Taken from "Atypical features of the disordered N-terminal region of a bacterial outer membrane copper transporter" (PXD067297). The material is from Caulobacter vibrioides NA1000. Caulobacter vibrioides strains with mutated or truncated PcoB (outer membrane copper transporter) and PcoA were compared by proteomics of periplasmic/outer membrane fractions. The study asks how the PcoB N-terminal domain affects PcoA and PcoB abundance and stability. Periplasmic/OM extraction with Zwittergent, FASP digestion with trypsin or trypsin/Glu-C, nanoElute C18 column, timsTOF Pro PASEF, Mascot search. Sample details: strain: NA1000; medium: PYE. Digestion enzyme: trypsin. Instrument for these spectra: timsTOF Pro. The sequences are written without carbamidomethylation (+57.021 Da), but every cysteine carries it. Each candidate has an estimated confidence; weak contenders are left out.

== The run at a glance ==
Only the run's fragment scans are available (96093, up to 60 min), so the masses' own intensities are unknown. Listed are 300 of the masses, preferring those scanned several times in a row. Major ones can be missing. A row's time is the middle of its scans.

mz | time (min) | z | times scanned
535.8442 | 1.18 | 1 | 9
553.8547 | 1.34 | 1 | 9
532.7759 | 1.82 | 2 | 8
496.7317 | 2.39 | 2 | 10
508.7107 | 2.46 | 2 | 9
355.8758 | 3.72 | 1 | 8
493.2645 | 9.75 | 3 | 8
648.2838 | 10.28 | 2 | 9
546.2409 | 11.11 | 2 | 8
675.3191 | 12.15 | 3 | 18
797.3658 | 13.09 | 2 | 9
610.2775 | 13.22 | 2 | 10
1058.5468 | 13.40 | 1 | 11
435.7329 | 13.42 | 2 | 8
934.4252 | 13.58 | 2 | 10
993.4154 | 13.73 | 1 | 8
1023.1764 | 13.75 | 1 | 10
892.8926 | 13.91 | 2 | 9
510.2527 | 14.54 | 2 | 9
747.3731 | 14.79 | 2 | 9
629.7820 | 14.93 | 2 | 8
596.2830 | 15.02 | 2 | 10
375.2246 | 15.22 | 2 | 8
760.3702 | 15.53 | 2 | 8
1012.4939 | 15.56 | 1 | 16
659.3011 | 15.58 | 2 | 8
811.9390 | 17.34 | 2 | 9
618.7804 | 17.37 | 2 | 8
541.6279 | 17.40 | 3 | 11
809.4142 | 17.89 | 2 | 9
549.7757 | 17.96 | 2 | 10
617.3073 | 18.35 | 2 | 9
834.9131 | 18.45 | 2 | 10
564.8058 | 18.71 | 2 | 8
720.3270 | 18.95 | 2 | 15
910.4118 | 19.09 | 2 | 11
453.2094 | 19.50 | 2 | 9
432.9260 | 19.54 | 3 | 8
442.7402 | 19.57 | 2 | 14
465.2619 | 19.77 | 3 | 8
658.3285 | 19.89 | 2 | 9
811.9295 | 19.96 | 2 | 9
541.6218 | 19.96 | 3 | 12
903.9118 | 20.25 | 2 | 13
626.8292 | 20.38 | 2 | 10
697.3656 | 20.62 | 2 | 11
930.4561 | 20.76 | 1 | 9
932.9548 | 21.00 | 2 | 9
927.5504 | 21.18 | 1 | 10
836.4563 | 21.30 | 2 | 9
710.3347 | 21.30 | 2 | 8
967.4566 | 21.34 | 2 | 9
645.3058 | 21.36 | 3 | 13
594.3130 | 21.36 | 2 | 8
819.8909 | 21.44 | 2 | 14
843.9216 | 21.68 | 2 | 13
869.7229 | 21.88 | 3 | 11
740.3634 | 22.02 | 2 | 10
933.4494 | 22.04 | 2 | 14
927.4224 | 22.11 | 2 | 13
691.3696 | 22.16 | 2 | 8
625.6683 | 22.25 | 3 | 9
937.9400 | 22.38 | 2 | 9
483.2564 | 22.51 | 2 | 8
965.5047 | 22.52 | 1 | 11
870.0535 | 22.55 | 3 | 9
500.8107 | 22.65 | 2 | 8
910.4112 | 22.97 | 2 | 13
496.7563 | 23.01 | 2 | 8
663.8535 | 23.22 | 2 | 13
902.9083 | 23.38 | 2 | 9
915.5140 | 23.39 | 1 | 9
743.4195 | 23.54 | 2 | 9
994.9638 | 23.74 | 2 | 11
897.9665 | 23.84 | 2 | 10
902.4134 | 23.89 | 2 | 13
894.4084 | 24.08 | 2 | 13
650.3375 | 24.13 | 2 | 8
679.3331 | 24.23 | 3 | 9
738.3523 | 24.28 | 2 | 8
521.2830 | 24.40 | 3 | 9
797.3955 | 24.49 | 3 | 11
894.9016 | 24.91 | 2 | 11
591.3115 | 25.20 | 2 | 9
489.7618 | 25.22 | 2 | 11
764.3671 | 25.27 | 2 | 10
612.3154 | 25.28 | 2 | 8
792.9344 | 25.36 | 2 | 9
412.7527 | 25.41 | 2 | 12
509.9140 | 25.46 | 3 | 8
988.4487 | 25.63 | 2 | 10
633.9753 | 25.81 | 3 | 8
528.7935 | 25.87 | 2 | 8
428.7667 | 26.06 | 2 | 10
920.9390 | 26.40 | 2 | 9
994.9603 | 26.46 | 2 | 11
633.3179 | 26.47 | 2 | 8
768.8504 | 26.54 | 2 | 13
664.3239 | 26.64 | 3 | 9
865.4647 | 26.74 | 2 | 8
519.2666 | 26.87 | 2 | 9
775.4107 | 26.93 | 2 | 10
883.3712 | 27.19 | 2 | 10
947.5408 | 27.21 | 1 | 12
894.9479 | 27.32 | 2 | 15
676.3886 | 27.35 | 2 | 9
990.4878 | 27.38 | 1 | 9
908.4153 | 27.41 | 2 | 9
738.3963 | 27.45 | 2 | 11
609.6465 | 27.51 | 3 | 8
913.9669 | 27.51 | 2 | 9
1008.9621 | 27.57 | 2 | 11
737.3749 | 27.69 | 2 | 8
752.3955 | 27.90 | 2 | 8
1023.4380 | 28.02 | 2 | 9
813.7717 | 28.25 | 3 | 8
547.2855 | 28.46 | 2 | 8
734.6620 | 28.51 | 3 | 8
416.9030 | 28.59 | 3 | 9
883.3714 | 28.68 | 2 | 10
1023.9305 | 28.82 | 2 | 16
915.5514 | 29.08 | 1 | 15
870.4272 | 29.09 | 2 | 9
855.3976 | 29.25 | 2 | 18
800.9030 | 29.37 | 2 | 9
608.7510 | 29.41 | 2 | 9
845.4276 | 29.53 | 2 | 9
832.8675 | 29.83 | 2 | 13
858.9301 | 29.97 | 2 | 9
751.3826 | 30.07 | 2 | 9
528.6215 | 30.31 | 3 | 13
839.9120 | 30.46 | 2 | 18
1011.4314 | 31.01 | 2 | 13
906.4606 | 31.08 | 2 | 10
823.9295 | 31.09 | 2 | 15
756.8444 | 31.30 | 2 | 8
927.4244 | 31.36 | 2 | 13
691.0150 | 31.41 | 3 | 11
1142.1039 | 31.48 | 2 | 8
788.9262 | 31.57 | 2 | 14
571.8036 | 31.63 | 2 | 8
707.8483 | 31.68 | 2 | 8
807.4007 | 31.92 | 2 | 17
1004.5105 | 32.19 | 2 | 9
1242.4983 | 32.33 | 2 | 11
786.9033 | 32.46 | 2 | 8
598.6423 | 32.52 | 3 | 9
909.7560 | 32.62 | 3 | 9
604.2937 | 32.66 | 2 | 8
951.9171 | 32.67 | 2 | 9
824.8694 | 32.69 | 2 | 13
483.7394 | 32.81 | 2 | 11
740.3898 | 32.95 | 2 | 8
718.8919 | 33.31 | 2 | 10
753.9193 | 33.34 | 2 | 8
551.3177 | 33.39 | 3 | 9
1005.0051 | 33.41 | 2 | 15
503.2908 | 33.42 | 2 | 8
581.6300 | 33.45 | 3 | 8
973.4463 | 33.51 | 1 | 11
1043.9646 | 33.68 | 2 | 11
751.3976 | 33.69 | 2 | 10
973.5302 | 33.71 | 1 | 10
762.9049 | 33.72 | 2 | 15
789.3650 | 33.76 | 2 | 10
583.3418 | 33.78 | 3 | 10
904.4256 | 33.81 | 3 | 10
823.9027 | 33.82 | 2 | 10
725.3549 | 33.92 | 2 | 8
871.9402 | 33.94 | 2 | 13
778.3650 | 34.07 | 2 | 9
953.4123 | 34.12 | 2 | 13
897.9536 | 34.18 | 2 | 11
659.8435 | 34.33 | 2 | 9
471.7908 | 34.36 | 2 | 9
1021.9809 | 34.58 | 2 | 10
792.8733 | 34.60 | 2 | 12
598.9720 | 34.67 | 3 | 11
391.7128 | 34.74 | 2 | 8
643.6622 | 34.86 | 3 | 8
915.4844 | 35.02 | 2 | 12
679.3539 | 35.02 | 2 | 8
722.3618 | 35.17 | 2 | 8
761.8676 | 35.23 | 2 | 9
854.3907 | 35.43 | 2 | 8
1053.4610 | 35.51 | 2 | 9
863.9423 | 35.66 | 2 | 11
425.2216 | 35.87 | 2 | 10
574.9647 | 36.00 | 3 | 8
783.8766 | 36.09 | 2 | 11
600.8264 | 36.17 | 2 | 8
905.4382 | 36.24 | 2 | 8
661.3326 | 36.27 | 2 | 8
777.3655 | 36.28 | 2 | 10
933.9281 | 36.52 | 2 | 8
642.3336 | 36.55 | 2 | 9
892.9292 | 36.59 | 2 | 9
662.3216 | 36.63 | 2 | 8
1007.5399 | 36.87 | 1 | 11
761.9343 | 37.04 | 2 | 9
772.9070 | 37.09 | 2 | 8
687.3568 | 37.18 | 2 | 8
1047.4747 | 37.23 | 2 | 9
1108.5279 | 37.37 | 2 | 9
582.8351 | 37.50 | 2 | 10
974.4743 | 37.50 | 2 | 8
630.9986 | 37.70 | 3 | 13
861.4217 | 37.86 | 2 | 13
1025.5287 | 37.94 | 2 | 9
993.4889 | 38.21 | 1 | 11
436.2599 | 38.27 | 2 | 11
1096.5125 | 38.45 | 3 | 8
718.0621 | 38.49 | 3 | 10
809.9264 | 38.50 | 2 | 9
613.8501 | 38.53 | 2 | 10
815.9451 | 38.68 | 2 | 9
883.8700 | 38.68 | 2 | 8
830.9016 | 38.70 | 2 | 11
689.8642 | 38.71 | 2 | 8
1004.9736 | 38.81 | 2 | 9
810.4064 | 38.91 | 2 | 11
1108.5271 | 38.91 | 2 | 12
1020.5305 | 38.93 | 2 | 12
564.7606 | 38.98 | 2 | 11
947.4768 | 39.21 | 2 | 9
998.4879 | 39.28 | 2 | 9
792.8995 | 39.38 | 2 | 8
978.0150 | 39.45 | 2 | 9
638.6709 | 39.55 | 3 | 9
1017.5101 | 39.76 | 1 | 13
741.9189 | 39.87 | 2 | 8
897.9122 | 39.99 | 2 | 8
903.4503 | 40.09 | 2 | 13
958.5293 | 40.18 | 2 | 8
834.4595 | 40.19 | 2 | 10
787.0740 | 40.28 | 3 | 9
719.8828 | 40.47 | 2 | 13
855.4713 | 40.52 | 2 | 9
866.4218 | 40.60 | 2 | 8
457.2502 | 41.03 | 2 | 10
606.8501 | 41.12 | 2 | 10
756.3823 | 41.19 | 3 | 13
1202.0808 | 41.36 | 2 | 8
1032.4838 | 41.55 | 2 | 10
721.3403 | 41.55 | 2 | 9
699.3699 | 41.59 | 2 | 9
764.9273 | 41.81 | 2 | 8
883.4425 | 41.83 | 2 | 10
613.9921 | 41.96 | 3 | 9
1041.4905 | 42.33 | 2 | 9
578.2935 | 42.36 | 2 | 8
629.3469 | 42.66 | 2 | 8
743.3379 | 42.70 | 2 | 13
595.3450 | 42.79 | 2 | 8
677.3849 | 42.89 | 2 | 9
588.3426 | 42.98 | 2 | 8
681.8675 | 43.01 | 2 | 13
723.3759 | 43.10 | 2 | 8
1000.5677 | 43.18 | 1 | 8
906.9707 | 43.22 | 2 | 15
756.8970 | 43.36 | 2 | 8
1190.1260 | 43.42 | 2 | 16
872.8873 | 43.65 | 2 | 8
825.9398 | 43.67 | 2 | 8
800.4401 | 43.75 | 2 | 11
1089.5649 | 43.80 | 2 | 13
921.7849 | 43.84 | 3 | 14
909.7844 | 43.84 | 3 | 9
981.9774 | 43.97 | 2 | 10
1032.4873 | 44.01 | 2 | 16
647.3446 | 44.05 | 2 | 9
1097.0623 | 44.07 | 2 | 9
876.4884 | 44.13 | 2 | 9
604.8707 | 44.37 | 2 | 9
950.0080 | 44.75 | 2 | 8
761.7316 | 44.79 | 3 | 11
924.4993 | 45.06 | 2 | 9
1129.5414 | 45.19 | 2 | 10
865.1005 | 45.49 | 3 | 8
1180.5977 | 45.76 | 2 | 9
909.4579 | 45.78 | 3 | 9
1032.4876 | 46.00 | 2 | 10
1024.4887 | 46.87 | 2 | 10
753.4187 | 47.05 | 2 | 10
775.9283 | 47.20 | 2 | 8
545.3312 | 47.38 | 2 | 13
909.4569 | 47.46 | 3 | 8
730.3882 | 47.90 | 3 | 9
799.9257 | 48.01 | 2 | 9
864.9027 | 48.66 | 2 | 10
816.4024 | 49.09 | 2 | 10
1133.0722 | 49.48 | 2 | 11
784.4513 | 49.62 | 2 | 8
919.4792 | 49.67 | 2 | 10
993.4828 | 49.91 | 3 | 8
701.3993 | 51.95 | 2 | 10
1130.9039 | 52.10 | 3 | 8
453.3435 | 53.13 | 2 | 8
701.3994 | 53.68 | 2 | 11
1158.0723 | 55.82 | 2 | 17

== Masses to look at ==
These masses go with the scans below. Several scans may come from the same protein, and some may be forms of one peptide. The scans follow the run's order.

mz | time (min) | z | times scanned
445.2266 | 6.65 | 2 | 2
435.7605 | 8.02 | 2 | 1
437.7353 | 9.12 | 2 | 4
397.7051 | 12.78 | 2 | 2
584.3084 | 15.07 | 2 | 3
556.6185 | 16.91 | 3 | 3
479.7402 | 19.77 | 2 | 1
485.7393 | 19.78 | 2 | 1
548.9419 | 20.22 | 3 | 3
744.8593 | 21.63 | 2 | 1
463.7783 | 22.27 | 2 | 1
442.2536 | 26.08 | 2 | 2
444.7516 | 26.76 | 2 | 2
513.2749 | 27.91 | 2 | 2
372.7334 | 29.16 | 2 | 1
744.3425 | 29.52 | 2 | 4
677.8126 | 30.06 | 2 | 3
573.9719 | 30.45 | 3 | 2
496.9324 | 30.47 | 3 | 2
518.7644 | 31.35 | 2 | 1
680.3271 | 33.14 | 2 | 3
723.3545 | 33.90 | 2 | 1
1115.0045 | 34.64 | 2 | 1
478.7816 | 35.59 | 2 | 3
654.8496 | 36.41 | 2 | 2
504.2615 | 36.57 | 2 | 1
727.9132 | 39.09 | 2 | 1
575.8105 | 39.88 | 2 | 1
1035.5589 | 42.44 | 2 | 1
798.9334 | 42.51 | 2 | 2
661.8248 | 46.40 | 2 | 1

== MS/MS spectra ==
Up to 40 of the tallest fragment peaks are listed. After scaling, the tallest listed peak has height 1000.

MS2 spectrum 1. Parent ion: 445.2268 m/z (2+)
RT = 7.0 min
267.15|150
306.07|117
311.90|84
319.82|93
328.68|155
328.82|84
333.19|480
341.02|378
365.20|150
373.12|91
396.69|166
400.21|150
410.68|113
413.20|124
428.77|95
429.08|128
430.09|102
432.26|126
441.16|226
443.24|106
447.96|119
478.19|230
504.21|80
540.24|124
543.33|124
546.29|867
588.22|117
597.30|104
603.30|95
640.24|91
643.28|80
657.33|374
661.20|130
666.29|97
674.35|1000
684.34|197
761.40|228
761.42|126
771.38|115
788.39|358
Possible identities: none found

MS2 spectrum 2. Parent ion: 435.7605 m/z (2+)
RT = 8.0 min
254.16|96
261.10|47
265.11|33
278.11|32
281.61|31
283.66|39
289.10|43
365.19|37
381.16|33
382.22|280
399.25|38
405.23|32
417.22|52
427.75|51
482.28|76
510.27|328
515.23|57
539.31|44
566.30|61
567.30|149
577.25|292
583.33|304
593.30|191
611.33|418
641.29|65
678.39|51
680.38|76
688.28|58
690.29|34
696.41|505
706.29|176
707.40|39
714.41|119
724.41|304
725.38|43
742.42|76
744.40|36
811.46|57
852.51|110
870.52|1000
Possible identities:
1) RPQQTLK (0.98)
Peak labels:
- b2, 254.16
- b3-17, 365.19
- b3, 382.22
- a4, 482.28
- b4, 510.27
- a5, 583.33
- b5-18, 593.30
- b5, 611.33
- y6-18, 696.41
- b6-17, 707.40
- y6, 714.41
- b6, 724.41
- precursor, 870.52

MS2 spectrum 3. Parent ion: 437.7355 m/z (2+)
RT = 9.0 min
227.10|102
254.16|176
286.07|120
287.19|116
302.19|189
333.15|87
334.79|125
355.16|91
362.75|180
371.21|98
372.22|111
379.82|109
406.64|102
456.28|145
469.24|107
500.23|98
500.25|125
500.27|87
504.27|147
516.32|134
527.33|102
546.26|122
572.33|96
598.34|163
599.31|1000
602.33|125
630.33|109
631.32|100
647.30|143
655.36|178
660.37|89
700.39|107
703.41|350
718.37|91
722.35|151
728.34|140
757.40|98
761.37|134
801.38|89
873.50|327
Possible identities:
1) VDRIDEK (0.95)
Peak labels:
- b3, 371.21
- internal-DRID, 500.25
- y4, 504.27
- b5, 599.31
- y5, 660.37

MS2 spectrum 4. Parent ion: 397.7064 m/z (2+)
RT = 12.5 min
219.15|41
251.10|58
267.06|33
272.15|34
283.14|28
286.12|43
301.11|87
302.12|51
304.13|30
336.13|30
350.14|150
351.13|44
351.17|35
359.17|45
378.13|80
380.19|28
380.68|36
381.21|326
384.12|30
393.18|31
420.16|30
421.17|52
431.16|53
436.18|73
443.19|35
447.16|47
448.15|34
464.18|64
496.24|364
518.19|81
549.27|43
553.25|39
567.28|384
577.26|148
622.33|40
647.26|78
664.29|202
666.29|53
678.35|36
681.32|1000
Possible identities:
1) INADYAK (0.99)
Peak labels:
- internal-NAD, 301.11
- internal-ADY, 350.14
- y3, 381.21
- internal-ADYA, 421.17
- internal-NADY, 464.18
- y4, 496.24
- y5-18, 549.27
- y5, 567.28
- b5, 577.26
- y6-17, 664.29
- y6, 681.32

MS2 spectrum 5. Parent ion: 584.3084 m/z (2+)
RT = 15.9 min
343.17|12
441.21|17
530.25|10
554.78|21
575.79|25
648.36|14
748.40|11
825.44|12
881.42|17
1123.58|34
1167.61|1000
Possible identities:
1) RADTTTYALR (0.60)
2) something else (0.40)
Peak labels:
- b3, 343.17
- precursor-17(2+), 575.79
- y7, 825.44
- precursor, 1167.61

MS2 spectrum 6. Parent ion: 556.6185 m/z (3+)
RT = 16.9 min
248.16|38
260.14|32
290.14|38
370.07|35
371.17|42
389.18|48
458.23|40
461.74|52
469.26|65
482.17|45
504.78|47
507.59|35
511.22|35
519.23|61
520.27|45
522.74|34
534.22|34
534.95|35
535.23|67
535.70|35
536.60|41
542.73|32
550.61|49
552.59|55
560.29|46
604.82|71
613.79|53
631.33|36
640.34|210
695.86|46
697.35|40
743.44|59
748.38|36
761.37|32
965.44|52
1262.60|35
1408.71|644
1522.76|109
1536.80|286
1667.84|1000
Possible identities: none found

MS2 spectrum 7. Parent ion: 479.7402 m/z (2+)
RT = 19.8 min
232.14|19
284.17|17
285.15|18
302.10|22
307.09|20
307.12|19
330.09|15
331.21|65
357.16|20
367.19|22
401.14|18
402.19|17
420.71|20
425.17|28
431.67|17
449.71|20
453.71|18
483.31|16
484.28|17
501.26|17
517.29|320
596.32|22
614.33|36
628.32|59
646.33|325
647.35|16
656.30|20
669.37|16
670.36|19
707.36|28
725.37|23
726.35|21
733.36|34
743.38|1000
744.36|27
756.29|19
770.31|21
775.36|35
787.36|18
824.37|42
Possible identities:
1) TNPEWVGR (0.99)
Peak labels:
- y2, 232.14
- a3, 285.15
- y3, 331.21
- b4-17, 425.17
- y4, 517.29
- y5-18, 628.32
- y5, 646.33
- y6-18, 725.37
- y6-17, 726.35
- y6, 743.38

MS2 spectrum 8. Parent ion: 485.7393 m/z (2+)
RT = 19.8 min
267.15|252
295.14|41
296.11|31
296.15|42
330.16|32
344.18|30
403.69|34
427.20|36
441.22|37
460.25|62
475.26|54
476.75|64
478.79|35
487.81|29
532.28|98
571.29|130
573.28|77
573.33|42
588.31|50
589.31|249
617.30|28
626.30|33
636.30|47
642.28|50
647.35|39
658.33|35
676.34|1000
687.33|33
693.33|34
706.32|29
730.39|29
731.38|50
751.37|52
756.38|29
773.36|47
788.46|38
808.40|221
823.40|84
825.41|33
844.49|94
Possible identities:
1) FFSGGGGSVR (0.99)
Peak labels:
- a2, 267.15
- b2, 295.14
- y8-17(2+), 330.16
- y9-17(2+), 403.69
- y5, 475.26
- y6, 532.28
- y7-18, 571.29
- y7, 589.31
- y8-18, 658.33
- y8, 676.34
- y9, 823.40

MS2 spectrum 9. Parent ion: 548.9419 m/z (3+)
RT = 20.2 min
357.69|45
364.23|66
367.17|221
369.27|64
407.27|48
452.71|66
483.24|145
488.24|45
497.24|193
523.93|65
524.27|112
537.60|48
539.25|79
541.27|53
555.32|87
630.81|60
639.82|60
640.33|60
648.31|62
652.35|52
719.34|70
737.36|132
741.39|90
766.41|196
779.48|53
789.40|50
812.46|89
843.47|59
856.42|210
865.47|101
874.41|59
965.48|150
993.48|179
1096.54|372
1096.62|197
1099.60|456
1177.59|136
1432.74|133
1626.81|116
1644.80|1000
Possible identities:
1) RLVADADDHLATPGHG (0.99)
Peak labels:
- y4, 367.17
- b3, 369.27
- y9(2+), 452.71
- b9-18(2+), 488.24
- b9(2+), 497.24
- y6, 539.25
- b5, 555.32
- b12-18(2+), 630.81
- b12(2+), 639.82
- y7, 652.35
- b7, 741.39
- y8, 789.40
- b8, 856.42
- a9, 965.48
- b9, 993.48
- b11, 1177.59
- b14, 1432.74
- precursor, 1644.80

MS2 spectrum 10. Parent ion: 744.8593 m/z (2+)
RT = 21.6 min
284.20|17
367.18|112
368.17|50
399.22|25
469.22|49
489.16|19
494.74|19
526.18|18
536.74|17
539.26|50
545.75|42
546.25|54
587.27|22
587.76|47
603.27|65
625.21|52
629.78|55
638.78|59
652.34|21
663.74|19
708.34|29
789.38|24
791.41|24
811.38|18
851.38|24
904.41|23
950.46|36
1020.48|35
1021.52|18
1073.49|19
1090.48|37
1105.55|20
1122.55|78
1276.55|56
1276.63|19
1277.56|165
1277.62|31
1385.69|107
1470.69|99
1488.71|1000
Relative to scan 9, the neutral mass is about 156.10 Da lighter. Shared peaks include that scan's y4, y6, y7 and y8. Moved by the same mass: scan 9's b5 to 399.22 (b4 here), b14 to 1276.63 (b13 here).
Possible identities:
1) LVADADDHLATPGHG (0.99)
Peak labels:
- b3, 284.20
- y4, 367.18
- b4, 399.22
- y11-18(2+), 536.74
- y6, 539.26
- y11(2+), 545.75
- y11(2+) isotope, 546.25
- y12(2+), 603.27
- y13-18(2+), 629.78
- y13(2+), 638.78
- y7, 652.34
- y8, 789.38
- y9, 904.41
- b9, 950.46
- y11, 1090.48
- b11, 1122.55
- y13, 1276.55
- b13, 1276.63
- precursor, 1488.71

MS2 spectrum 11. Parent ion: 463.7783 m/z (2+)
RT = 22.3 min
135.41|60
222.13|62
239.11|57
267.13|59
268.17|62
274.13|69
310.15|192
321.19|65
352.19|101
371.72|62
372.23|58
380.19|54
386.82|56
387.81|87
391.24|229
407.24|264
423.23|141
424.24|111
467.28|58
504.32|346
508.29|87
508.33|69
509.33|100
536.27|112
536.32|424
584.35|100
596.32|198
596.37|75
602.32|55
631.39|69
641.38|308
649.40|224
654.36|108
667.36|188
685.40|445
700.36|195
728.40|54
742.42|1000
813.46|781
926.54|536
Possible identities:
1) IATHILMK (0.99)
Peak labels:
- y5(2+), 321.19
- y6(2+), 371.72
- y3, 391.24
- y7(2+), 407.24
- b4, 423.23
- y4, 504.32
- a5, 508.33
- b5, 536.32
- b6-18, 631.39
- y5, 641.38
- b6, 649.40
- y6, 742.42
- y7, 813.46
- precursor, 926.54

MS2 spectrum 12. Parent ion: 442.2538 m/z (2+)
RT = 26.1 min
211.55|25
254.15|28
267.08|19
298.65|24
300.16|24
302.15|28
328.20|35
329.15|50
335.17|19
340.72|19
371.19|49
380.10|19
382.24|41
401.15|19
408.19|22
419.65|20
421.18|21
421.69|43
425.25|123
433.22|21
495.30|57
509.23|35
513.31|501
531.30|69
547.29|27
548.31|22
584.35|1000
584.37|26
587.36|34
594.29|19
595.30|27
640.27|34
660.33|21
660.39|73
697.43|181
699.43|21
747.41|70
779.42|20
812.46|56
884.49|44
Possible identities:
1) ADIAAPLGR (0.99)
Peak labels:
- b3, 300.16
- y3-17, 328.20
- b4, 371.19
- y4-17, 425.25
- y5, 513.31
- y6, 584.35
- y7, 697.43
- y8, 812.46

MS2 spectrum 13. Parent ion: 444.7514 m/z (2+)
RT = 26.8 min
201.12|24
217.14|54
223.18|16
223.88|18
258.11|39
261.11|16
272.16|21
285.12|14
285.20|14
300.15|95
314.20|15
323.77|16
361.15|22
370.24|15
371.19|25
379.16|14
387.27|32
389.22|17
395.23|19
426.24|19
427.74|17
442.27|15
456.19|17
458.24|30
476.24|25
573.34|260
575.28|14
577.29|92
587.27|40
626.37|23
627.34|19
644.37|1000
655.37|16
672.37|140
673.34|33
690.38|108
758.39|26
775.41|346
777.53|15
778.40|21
Possible identities:
1) IMAGELVR (0.99)
Peak labels:
- a2, 217.14
- internal-AGE, 258.11
- internal-GEL, 300.15
- y3-17, 370.24
- internal-AGEL, 371.19
- y3, 387.27
- y5, 573.34
- y6-18, 626.37
- y6-17, 627.34
- y6, 644.37
- y7-17, 758.39
- y7, 775.41

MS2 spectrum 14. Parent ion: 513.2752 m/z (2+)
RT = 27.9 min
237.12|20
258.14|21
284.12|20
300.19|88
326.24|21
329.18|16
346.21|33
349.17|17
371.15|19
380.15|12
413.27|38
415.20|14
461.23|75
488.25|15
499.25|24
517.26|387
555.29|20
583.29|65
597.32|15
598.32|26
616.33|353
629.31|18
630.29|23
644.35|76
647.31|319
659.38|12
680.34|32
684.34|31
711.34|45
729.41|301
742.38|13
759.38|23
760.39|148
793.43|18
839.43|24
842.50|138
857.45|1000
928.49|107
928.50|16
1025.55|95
Possible identities:
1) PAPLWDAQK (0.99)
Peak labels:
- y2-17, 258.14
- y3-17, 329.18
- y3, 346.21
- internal-LWD, 415.20
- y4, 461.23
- internal-PLWDA, 583.29
- y5-18, 629.31
- y5-17, 630.29
- y5, 647.31
- b6, 680.34
- internal-PLWDAQ, 711.34
- y6-18, 742.38
- y6, 760.39
- y7-18, 839.43
- y7, 857.45
- y8, 928.49
- precursor, 1025.55

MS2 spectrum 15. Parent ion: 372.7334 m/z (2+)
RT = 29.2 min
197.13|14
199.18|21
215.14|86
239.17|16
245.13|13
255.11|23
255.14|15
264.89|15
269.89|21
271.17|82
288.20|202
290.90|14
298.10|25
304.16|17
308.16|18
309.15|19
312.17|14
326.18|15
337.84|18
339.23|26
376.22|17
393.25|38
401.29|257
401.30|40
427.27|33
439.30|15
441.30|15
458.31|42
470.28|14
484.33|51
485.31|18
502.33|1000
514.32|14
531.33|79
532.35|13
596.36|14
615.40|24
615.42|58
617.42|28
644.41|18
Possible identities:
1) ELKAGVK (0.55)
2) something else (0.45)
Peak labels:
- a2, 215.14
- y5-17, 485.31
- y5, 502.33
- y6, 615.42

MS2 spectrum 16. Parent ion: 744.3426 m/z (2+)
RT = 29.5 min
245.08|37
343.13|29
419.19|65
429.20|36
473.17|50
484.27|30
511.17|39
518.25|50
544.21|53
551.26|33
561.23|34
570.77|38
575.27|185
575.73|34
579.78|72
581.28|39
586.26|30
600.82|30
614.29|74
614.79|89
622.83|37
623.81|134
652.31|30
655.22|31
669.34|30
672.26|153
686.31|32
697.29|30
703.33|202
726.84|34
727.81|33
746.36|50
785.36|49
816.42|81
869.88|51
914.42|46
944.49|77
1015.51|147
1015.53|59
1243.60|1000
Possible identities:
1) DEPMAQIQGVEDR (0.99)
Peak labels:
- b2, 245.08
- y3, 419.19
- b4, 473.17
- y4, 518.25
- b5, 544.21
- y5, 575.27
- internal-PMAQIQ, 669.34
- b6, 672.26
- y6-17, 686.31
- y6, 703.33
- b7, 785.36
- y7, 816.42
- y8, 944.49
- y9, 1015.51
- y11, 1243.60

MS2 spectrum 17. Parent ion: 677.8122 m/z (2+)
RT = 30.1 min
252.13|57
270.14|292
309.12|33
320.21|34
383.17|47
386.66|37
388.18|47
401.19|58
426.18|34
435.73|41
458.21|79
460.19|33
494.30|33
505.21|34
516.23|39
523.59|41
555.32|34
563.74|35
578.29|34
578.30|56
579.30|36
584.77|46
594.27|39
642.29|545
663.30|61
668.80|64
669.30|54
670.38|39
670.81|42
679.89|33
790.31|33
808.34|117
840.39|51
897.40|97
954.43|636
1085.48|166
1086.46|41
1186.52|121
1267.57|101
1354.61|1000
Possible identities:
1) APTMGGFDQMTAK (0.99)
Peak labels:
- b3-18, 252.13
- b3, 270.14
- b4-18, 383.17
- b4, 401.19
- b5, 458.21
- y5, 578.30
- y11-18(2+), 584.77
- y12(2+), 642.29
- precursor-18(2+), 668.80
- precursor-17(2+), 669.30
- y7, 840.39
- y8, 897.40
- y9, 954.43
- y10, 1085.48
- y11, 1186.52
- precursor, 1354.61

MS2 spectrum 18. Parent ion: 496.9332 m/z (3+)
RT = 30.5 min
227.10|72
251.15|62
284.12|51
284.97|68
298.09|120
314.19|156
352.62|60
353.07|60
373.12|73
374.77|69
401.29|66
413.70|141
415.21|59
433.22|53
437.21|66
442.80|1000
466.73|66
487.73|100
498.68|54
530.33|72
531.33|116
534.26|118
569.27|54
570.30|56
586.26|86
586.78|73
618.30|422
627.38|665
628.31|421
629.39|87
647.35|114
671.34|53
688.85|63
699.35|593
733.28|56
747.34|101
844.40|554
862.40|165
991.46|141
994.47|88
Possible identities:
1) LNRDEAYPELLR (0.90)
Peak labels:
- internal-PE, 227.10
- y5(2+), 314.19
- y3, 401.29
- y4, 530.33
- y5, 627.38
- b5, 628.31
- b6, 699.35
- b7-18, 844.40
- b7, 862.40

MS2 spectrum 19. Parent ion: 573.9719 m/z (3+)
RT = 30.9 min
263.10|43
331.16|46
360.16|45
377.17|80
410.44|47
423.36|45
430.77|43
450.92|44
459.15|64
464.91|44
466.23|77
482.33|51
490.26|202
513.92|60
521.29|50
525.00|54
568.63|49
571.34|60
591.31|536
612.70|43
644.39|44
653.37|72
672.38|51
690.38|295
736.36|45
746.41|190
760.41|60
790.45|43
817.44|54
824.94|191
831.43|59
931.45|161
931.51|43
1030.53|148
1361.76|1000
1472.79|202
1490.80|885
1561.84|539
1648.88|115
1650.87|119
Possible identities:
1) ASAEGYRPVVVTLSDR (0.99)
Peak labels:
- y3-17, 360.16
- y3, 377.17
- b9(2+), 466.23
- y4, 490.26
- y14(3+), 521.29
- y10(2+), 571.34
- y5, 591.31
- b13(2+), 672.38
- y6, 690.38
- y15(2+), 824.94
- b9, 931.45
- b10, 1030.53
- y12, 1361.76
- y13-18, 1472.79
- y13, 1490.80
- y14, 1561.84
- y15, 1648.88

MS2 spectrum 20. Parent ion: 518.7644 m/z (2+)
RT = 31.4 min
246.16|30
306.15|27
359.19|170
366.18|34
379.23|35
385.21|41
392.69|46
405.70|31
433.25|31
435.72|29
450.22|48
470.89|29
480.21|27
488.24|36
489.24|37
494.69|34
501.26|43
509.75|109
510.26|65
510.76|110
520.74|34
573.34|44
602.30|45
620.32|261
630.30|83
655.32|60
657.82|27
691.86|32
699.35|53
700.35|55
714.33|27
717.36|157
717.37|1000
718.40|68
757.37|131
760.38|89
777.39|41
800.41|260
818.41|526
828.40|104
Possible identities:
1) AFTPTSWAR (0.99)
Peak labels:
- y2, 246.16
- y6(2+), 359.19
- y4-18, 501.26
- y5-18, 602.30
- y5, 620.32
- y6, 717.37
- y7-18, 800.41
- y7, 818.41

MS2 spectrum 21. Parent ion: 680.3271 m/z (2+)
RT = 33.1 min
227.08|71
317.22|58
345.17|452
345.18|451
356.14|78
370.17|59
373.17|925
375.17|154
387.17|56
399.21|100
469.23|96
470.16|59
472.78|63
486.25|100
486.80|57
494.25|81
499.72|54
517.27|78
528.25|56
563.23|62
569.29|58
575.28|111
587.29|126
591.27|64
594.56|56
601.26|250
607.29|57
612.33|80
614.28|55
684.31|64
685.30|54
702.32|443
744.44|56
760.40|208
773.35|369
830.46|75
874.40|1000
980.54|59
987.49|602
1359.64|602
Possible identities:
1) WWITATSDSHR (0.99)
Peak labels:
- a2, 345.17
- b2, 373.17
- y3, 399.21
- b3, 486.25
- y9(2+), 494.25
- b4-18, 569.29
- b4, 587.29
- y5, 601.26
- y6-18, 684.31
- y6-17, 685.30
- y6, 702.32
- y7, 773.35
- y8, 874.40
- y9, 987.49
- precursor, 1359.64

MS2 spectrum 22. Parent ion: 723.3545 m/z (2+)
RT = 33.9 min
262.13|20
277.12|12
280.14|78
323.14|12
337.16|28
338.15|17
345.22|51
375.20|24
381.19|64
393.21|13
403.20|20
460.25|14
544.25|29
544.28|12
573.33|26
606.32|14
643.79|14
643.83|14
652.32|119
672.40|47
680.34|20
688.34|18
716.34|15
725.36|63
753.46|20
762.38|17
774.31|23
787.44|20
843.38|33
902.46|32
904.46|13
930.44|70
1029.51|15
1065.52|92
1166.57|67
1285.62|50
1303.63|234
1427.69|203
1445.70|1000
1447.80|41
Possible identities:
1) AAHTYDDVLDGLR (0.99)
Peak labels:
- b3-18, 262.13
- b3, 280.14
- y3, 345.22
- b4, 381.19
- y4, 460.25
- b5, 544.25
- y5, 573.33
- y11(2+), 652.32
- y6, 672.40
- b7, 774.31
- y7, 787.44
- y8, 902.46
- y9, 1065.52
- y10, 1166.57
- y11-18, 1285.62
- y11, 1303.63
- precursor, 1445.70

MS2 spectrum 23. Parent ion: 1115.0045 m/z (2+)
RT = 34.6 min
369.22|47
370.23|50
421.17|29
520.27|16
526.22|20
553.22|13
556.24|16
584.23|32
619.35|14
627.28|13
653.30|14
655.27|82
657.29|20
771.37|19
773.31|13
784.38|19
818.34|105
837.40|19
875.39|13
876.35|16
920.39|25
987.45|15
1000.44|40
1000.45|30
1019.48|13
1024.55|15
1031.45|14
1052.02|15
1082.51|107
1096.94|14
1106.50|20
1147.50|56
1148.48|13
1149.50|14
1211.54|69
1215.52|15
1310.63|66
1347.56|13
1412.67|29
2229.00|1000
Possible identities:
1) AEGYYAYTVEPDVTEGDPPR (0.90)
Peak labels:
- y3, 369.22
- b4, 421.17
- a5, 556.24
- b5, 584.23
- a6, 627.28
- b6, 655.27
- y7, 771.37
- b7, 818.34
- b9-18, 1000.44
- y10, 1082.51
- precursor-17(2+), 1106.50
- b10, 1147.50
- y11, 1211.54
- y12, 1310.63
- precursor, 2229.00

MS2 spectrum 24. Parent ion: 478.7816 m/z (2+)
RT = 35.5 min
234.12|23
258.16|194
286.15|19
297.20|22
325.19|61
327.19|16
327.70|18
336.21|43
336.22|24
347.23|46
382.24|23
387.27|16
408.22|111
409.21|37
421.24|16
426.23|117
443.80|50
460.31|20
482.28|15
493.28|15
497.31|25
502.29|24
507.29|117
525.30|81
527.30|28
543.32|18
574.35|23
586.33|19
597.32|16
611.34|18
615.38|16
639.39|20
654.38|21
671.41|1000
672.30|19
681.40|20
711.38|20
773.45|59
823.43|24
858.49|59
Possible identities:
1) VWPNITVK (0.99)
Peak labels:
- a2, 258.16
- b2, 286.15
- internal-PNI, 325.19
- y6-17(2+), 327.70
- y6(2+), 336.21
- y3, 347.23
- internal-PNIT, 426.23
- y4, 460.31
- internal-PNITV, 525.30
- y5, 574.35
- y6-17, 654.38
- y6, 671.41
- b6, 711.38

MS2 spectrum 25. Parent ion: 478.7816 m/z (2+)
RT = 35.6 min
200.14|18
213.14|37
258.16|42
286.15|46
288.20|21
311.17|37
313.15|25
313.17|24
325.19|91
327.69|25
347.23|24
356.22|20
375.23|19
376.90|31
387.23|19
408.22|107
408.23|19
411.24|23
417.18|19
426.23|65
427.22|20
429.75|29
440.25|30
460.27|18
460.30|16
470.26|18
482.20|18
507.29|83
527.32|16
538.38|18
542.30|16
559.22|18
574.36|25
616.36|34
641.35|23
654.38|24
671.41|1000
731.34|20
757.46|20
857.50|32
Same precursor as scan 24 and at about the same time. Shared peaks include that scan's b2, y3, y5 and y6.
Possible identities:
1) VWPNITVK (0.95)
Peak labels:
- a2, 258.16
- b2, 286.15
- internal-PNI, 325.19
- y6-17(2+), 327.69
- y3, 347.23
- internal-PNIT, 426.23
- precursor-17(2+), 470.26
- y5, 574.36
- y6-17, 654.38
- y6, 671.41
- y7, 857.50

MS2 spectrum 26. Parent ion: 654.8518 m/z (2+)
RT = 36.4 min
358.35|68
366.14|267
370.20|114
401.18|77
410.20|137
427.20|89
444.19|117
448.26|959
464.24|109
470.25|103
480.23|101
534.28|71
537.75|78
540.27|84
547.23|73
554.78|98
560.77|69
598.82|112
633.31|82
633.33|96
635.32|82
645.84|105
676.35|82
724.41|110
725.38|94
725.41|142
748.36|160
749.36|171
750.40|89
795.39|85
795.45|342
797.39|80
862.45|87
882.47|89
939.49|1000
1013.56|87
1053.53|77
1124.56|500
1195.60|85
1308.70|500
Possible identities:
1) LAGQGSAYLPFGK (0.99)
Peak labels:
- b5-17, 410.20
- y4, 448.26
- y9(2+), 470.25
- y10(2+), 534.28
- precursor-18(2+), 645.84
- y6, 724.41
- b8, 748.36
- y7, 795.45
- y8, 882.47
- y9, 939.49
- y11, 1124.56
- y12, 1195.60
- precursor, 1308.70

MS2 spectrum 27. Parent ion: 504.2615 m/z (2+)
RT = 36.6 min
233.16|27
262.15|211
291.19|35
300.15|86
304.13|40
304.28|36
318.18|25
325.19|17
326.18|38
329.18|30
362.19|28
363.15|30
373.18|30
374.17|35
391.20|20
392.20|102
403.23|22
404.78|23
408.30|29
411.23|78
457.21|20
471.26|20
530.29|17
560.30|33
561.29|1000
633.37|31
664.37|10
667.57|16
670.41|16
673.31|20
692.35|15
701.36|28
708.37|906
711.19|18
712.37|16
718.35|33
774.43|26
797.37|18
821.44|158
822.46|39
Possible identities:
1) DALFGIESR (0.99)
Peak labels:
- y2, 262.15
- b3, 300.15
- y3-18, 373.18
- y7(2+), 411.23
- y5, 561.29
- y6, 708.37
- y7, 821.44

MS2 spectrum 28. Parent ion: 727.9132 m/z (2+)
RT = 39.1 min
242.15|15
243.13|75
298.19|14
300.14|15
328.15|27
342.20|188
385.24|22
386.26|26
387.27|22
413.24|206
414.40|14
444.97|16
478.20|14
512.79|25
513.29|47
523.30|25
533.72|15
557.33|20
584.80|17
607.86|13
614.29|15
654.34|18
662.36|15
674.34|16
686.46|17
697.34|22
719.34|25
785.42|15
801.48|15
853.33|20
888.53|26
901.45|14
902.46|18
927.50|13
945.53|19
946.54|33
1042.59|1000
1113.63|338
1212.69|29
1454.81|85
Possible identities:
1) LEVAPGSDVTVVIR (0.99)
Peak labels:
- b2, 243.13
- b3, 342.20
- y3, 387.27
- b4, 413.24
- y10-18(2+), 512.79
- y10-17(2+), 513.29
- b7, 654.34
- y13-18(2+), 662.36
- y6, 686.46
- y7, 801.48
- y8, 888.53
- y9, 945.53
- y10, 1042.59
- y11, 1113.63
- y12, 1212.69

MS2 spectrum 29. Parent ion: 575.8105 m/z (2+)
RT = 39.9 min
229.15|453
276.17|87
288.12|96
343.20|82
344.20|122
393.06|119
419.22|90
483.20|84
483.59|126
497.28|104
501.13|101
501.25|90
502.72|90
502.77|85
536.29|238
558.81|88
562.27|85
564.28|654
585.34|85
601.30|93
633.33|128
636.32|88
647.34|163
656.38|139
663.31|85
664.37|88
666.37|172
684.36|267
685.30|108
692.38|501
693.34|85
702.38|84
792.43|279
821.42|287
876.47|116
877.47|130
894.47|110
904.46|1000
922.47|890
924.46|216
Possible identities:
1) ETKPFVGYPL (0.90)
Peak labels:
- y2, 229.15
- internal-PFV, 344.20
- b9-18(2+), 501.25
- y9-17(2+), 502.77
- internal-PFVGY, 564.28
- b6-18, 684.36
- b6, 702.38
- y7, 792.43
- a8, 894.47
- b8-18, 904.46
- b8, 922.47

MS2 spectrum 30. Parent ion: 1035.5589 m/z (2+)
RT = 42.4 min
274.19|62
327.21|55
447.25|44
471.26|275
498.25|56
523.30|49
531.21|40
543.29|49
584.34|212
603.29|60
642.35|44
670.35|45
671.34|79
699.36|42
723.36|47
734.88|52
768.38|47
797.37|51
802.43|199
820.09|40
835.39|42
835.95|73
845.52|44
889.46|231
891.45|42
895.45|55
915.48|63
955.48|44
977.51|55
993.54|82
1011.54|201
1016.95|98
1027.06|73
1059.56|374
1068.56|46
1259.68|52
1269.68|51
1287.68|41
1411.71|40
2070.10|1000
Possible identities:
1) LTNAALAEQVGLSPSACLVR (0.90)
Peak labels:
- y2, 274.19
- b5, 471.26
- b6, 584.34
- y13-18(2+), 699.36
- y14-18(2+), 734.88
- y7, 802.43
- y16(2+), 835.95
- y8, 889.46
- b9-17, 895.45
- b10-18, 993.54
- b10, 1011.54
- precursor-17(2+), 1027.06
- y10, 1059.56
- b11, 1068.56
- y12-17, 1269.68
- precursor, 2070.10

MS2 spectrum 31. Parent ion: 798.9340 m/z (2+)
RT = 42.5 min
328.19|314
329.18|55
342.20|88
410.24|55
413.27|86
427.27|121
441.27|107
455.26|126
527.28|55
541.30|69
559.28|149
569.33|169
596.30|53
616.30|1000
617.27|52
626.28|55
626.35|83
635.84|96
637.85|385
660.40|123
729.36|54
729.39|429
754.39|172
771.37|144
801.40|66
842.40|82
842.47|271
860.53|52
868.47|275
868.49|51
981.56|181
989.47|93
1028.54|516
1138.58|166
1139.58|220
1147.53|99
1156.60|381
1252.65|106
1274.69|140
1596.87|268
Possible identities:
1) VDLIQGEILGPATDR (0.99)
Peak labels:
- b3, 328.19
- a4, 413.27
- b4, 441.27
- y5, 559.28
- b5, 569.33
- y6, 616.30
- b6, 626.35
- y7, 729.39
- y8, 842.47
- b8, 868.47
- b9, 981.56
- y10, 1028.54
- y11-18, 1138.58
- y11-17, 1139.58
- y11, 1156.60
- y12-17, 1252.65
- precursor, 1596.87

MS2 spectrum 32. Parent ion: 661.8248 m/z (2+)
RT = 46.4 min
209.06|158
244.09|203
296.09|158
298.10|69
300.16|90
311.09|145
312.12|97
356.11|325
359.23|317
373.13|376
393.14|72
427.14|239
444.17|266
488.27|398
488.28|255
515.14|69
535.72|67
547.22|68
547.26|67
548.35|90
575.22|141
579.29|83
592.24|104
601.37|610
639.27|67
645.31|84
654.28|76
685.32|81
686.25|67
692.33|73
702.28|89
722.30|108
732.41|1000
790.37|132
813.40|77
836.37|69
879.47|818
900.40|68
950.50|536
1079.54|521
Possible identities:
1) DQEAFMLEALR (0.99)
Peak labels:
- b2, 244.09
- b3-17, 356.11
- y3, 359.23
- b3, 373.13
- b4-17, 427.14
- b4, 444.17
- y4, 488.28
- y5, 601.37
- b6, 722.30
- y6, 732.41
- y7, 879.47
- y8, 950.50
- y9, 1079.54

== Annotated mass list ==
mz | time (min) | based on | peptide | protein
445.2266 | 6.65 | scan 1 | unknown | -
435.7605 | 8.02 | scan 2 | RPQQTLK | Translocation and assembly module subunit TamA (A0A0H3C7Z3)
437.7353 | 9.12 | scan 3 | VDRIDEK | Lrp-family transcriptional regulator (A0A0H3C676)
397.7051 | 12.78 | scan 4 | INADYAK | fdxA
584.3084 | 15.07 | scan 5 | RADTTTYALR (uncertain) | Translocation and assembly module subunit TamA (A0A0H3C7Z3), if the peptide is right
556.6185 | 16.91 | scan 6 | unknown | -
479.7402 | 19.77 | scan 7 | TNPEWVGR | Translocation and assembly module subunit TamA (A0A0H3C7Z3)
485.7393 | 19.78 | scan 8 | FFSGGGGSVR | Translocation and assembly module subunit TamA (A0A0H3C7Z3)
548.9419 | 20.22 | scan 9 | RLVADADDHLATPGHG | Uncharacterized protein (A0A0H3C818)
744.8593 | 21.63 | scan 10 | LVADADDHLATPGHG | Uncharacterized protein (A0A0H3C818)
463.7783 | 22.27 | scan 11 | IATHILMK | Lrp-family transcriptional regulator (A0A0H3C676)
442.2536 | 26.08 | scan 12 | ADIAAPLGR | Translocation and assembly module subunit TamA (A0A0H3C7Z3)
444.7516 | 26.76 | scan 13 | IMAGELVR | Translocation and assembly module subunit TamA (A0A0H3C7Z3)
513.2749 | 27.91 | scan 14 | PAPLWDAQK | Uncharacterized protein (A0A0H3C8Q2)
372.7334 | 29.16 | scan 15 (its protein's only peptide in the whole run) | ELKAGVK (uncertain) | TonB-dependent receptor (A0A290MXB7), if the peptide is right (rests on one peptide)
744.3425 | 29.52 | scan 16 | DEPMAQIQGVEDR | Translocation and assembly module subunit TamA (A0A0H3C7Z3)
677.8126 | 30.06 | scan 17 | APTMGGFDQMTAK | Phosphoesterase (A0A0H3C7I9)
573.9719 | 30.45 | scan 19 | ASAEGYRPVVVTLSDR | Translocation and assembly module subunit TamA (A0A0H3C7Z3)
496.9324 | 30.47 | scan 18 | LNRDEAYPELLR | Phosphoesterase (A0A0H3C7I9)
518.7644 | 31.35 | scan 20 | AFTPTSWAR | Phosphoesterase (A0A0H3C7I9)
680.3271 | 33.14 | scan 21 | WWITATSDSHR | Phosphoesterase (A0A0H3C7I9)
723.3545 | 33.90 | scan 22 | AAHTYDDVLDGLR | Phosphoesterase (A0A0H3C7I9)
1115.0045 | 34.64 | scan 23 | AEGYYAYTVEPDVTEGDPPR | Translocation and assembly module subunit TamA (A0A0H3C7Z3)
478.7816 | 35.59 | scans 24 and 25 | VWPNITVK | fdxA
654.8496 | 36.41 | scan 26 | LAGQGSAYLPFGK | Translocation and assembly module subunit TamA (A0A0H3C7Z3)
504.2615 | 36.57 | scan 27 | DALFGIESR | Phosphoesterase (A0A0H3C7I9)
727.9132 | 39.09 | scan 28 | LEVAPGSDVTVVIR | Phosphoesterase (A0A0H3C7I9)
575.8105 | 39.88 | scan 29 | ETKPFVGYPL | Lrp-family transcriptional regulator (A0A0H3C676)
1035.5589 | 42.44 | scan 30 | LTNAALAEQVGLSPSACLVR | Lrp-family transcriptional regulator (A0A0H3C676)
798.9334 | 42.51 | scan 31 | VDLIQGEILGPATDR | Phosphoesterase (A0A0H3C7I9)
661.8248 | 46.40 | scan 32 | DQEAFMLEALR | Phosphoesterase (A0A0H3C7I9)

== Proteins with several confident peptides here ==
- Scans 2, 7, 8, 12, 13, 16, 19, 23 and 26: 9 peptides of Translocation and assembly module subunit TamA (CCNA_01675, A0A0H3C7Z3). These scans cover residues 24-36, 76-95, 186-193, 205-212, 253-268, 327-333, 441-453, 482-491 and 569-577 of its 594 residues. Scan 5 may belong here too.
- Scans 3, 11, 29 and 30: 4 peptides of Lrp-family transcriptional regulator (CCNA_00616, A0A0H3C676). These scans cover residues 2-8, 19-38 and 134-151 of its 151 residues.
- Scans 4, 24 and 25: 2 peptides of Ferredoxin-1 (fdxA, Q45972). These scans cover residues 70-84 of its 113 residues.
- Scans 9 and 10: 2 peptides of Uncharacterized protein (CCNA_00887, A0A0H3C818). These scans cover residues 139-154 of its 154 residues.
- Scans 17, 18, 20, 21, 22, 27, 28, 31 and 32: 9 peptides of Phosphoesterase (CCNA_01190, A0A0H3C7I9). These scans cover residues 124-135, 171-179, 193-203, 280-292, 307-317, 338-350, 382-395, 414-428 and 441-449 of its 509 residues.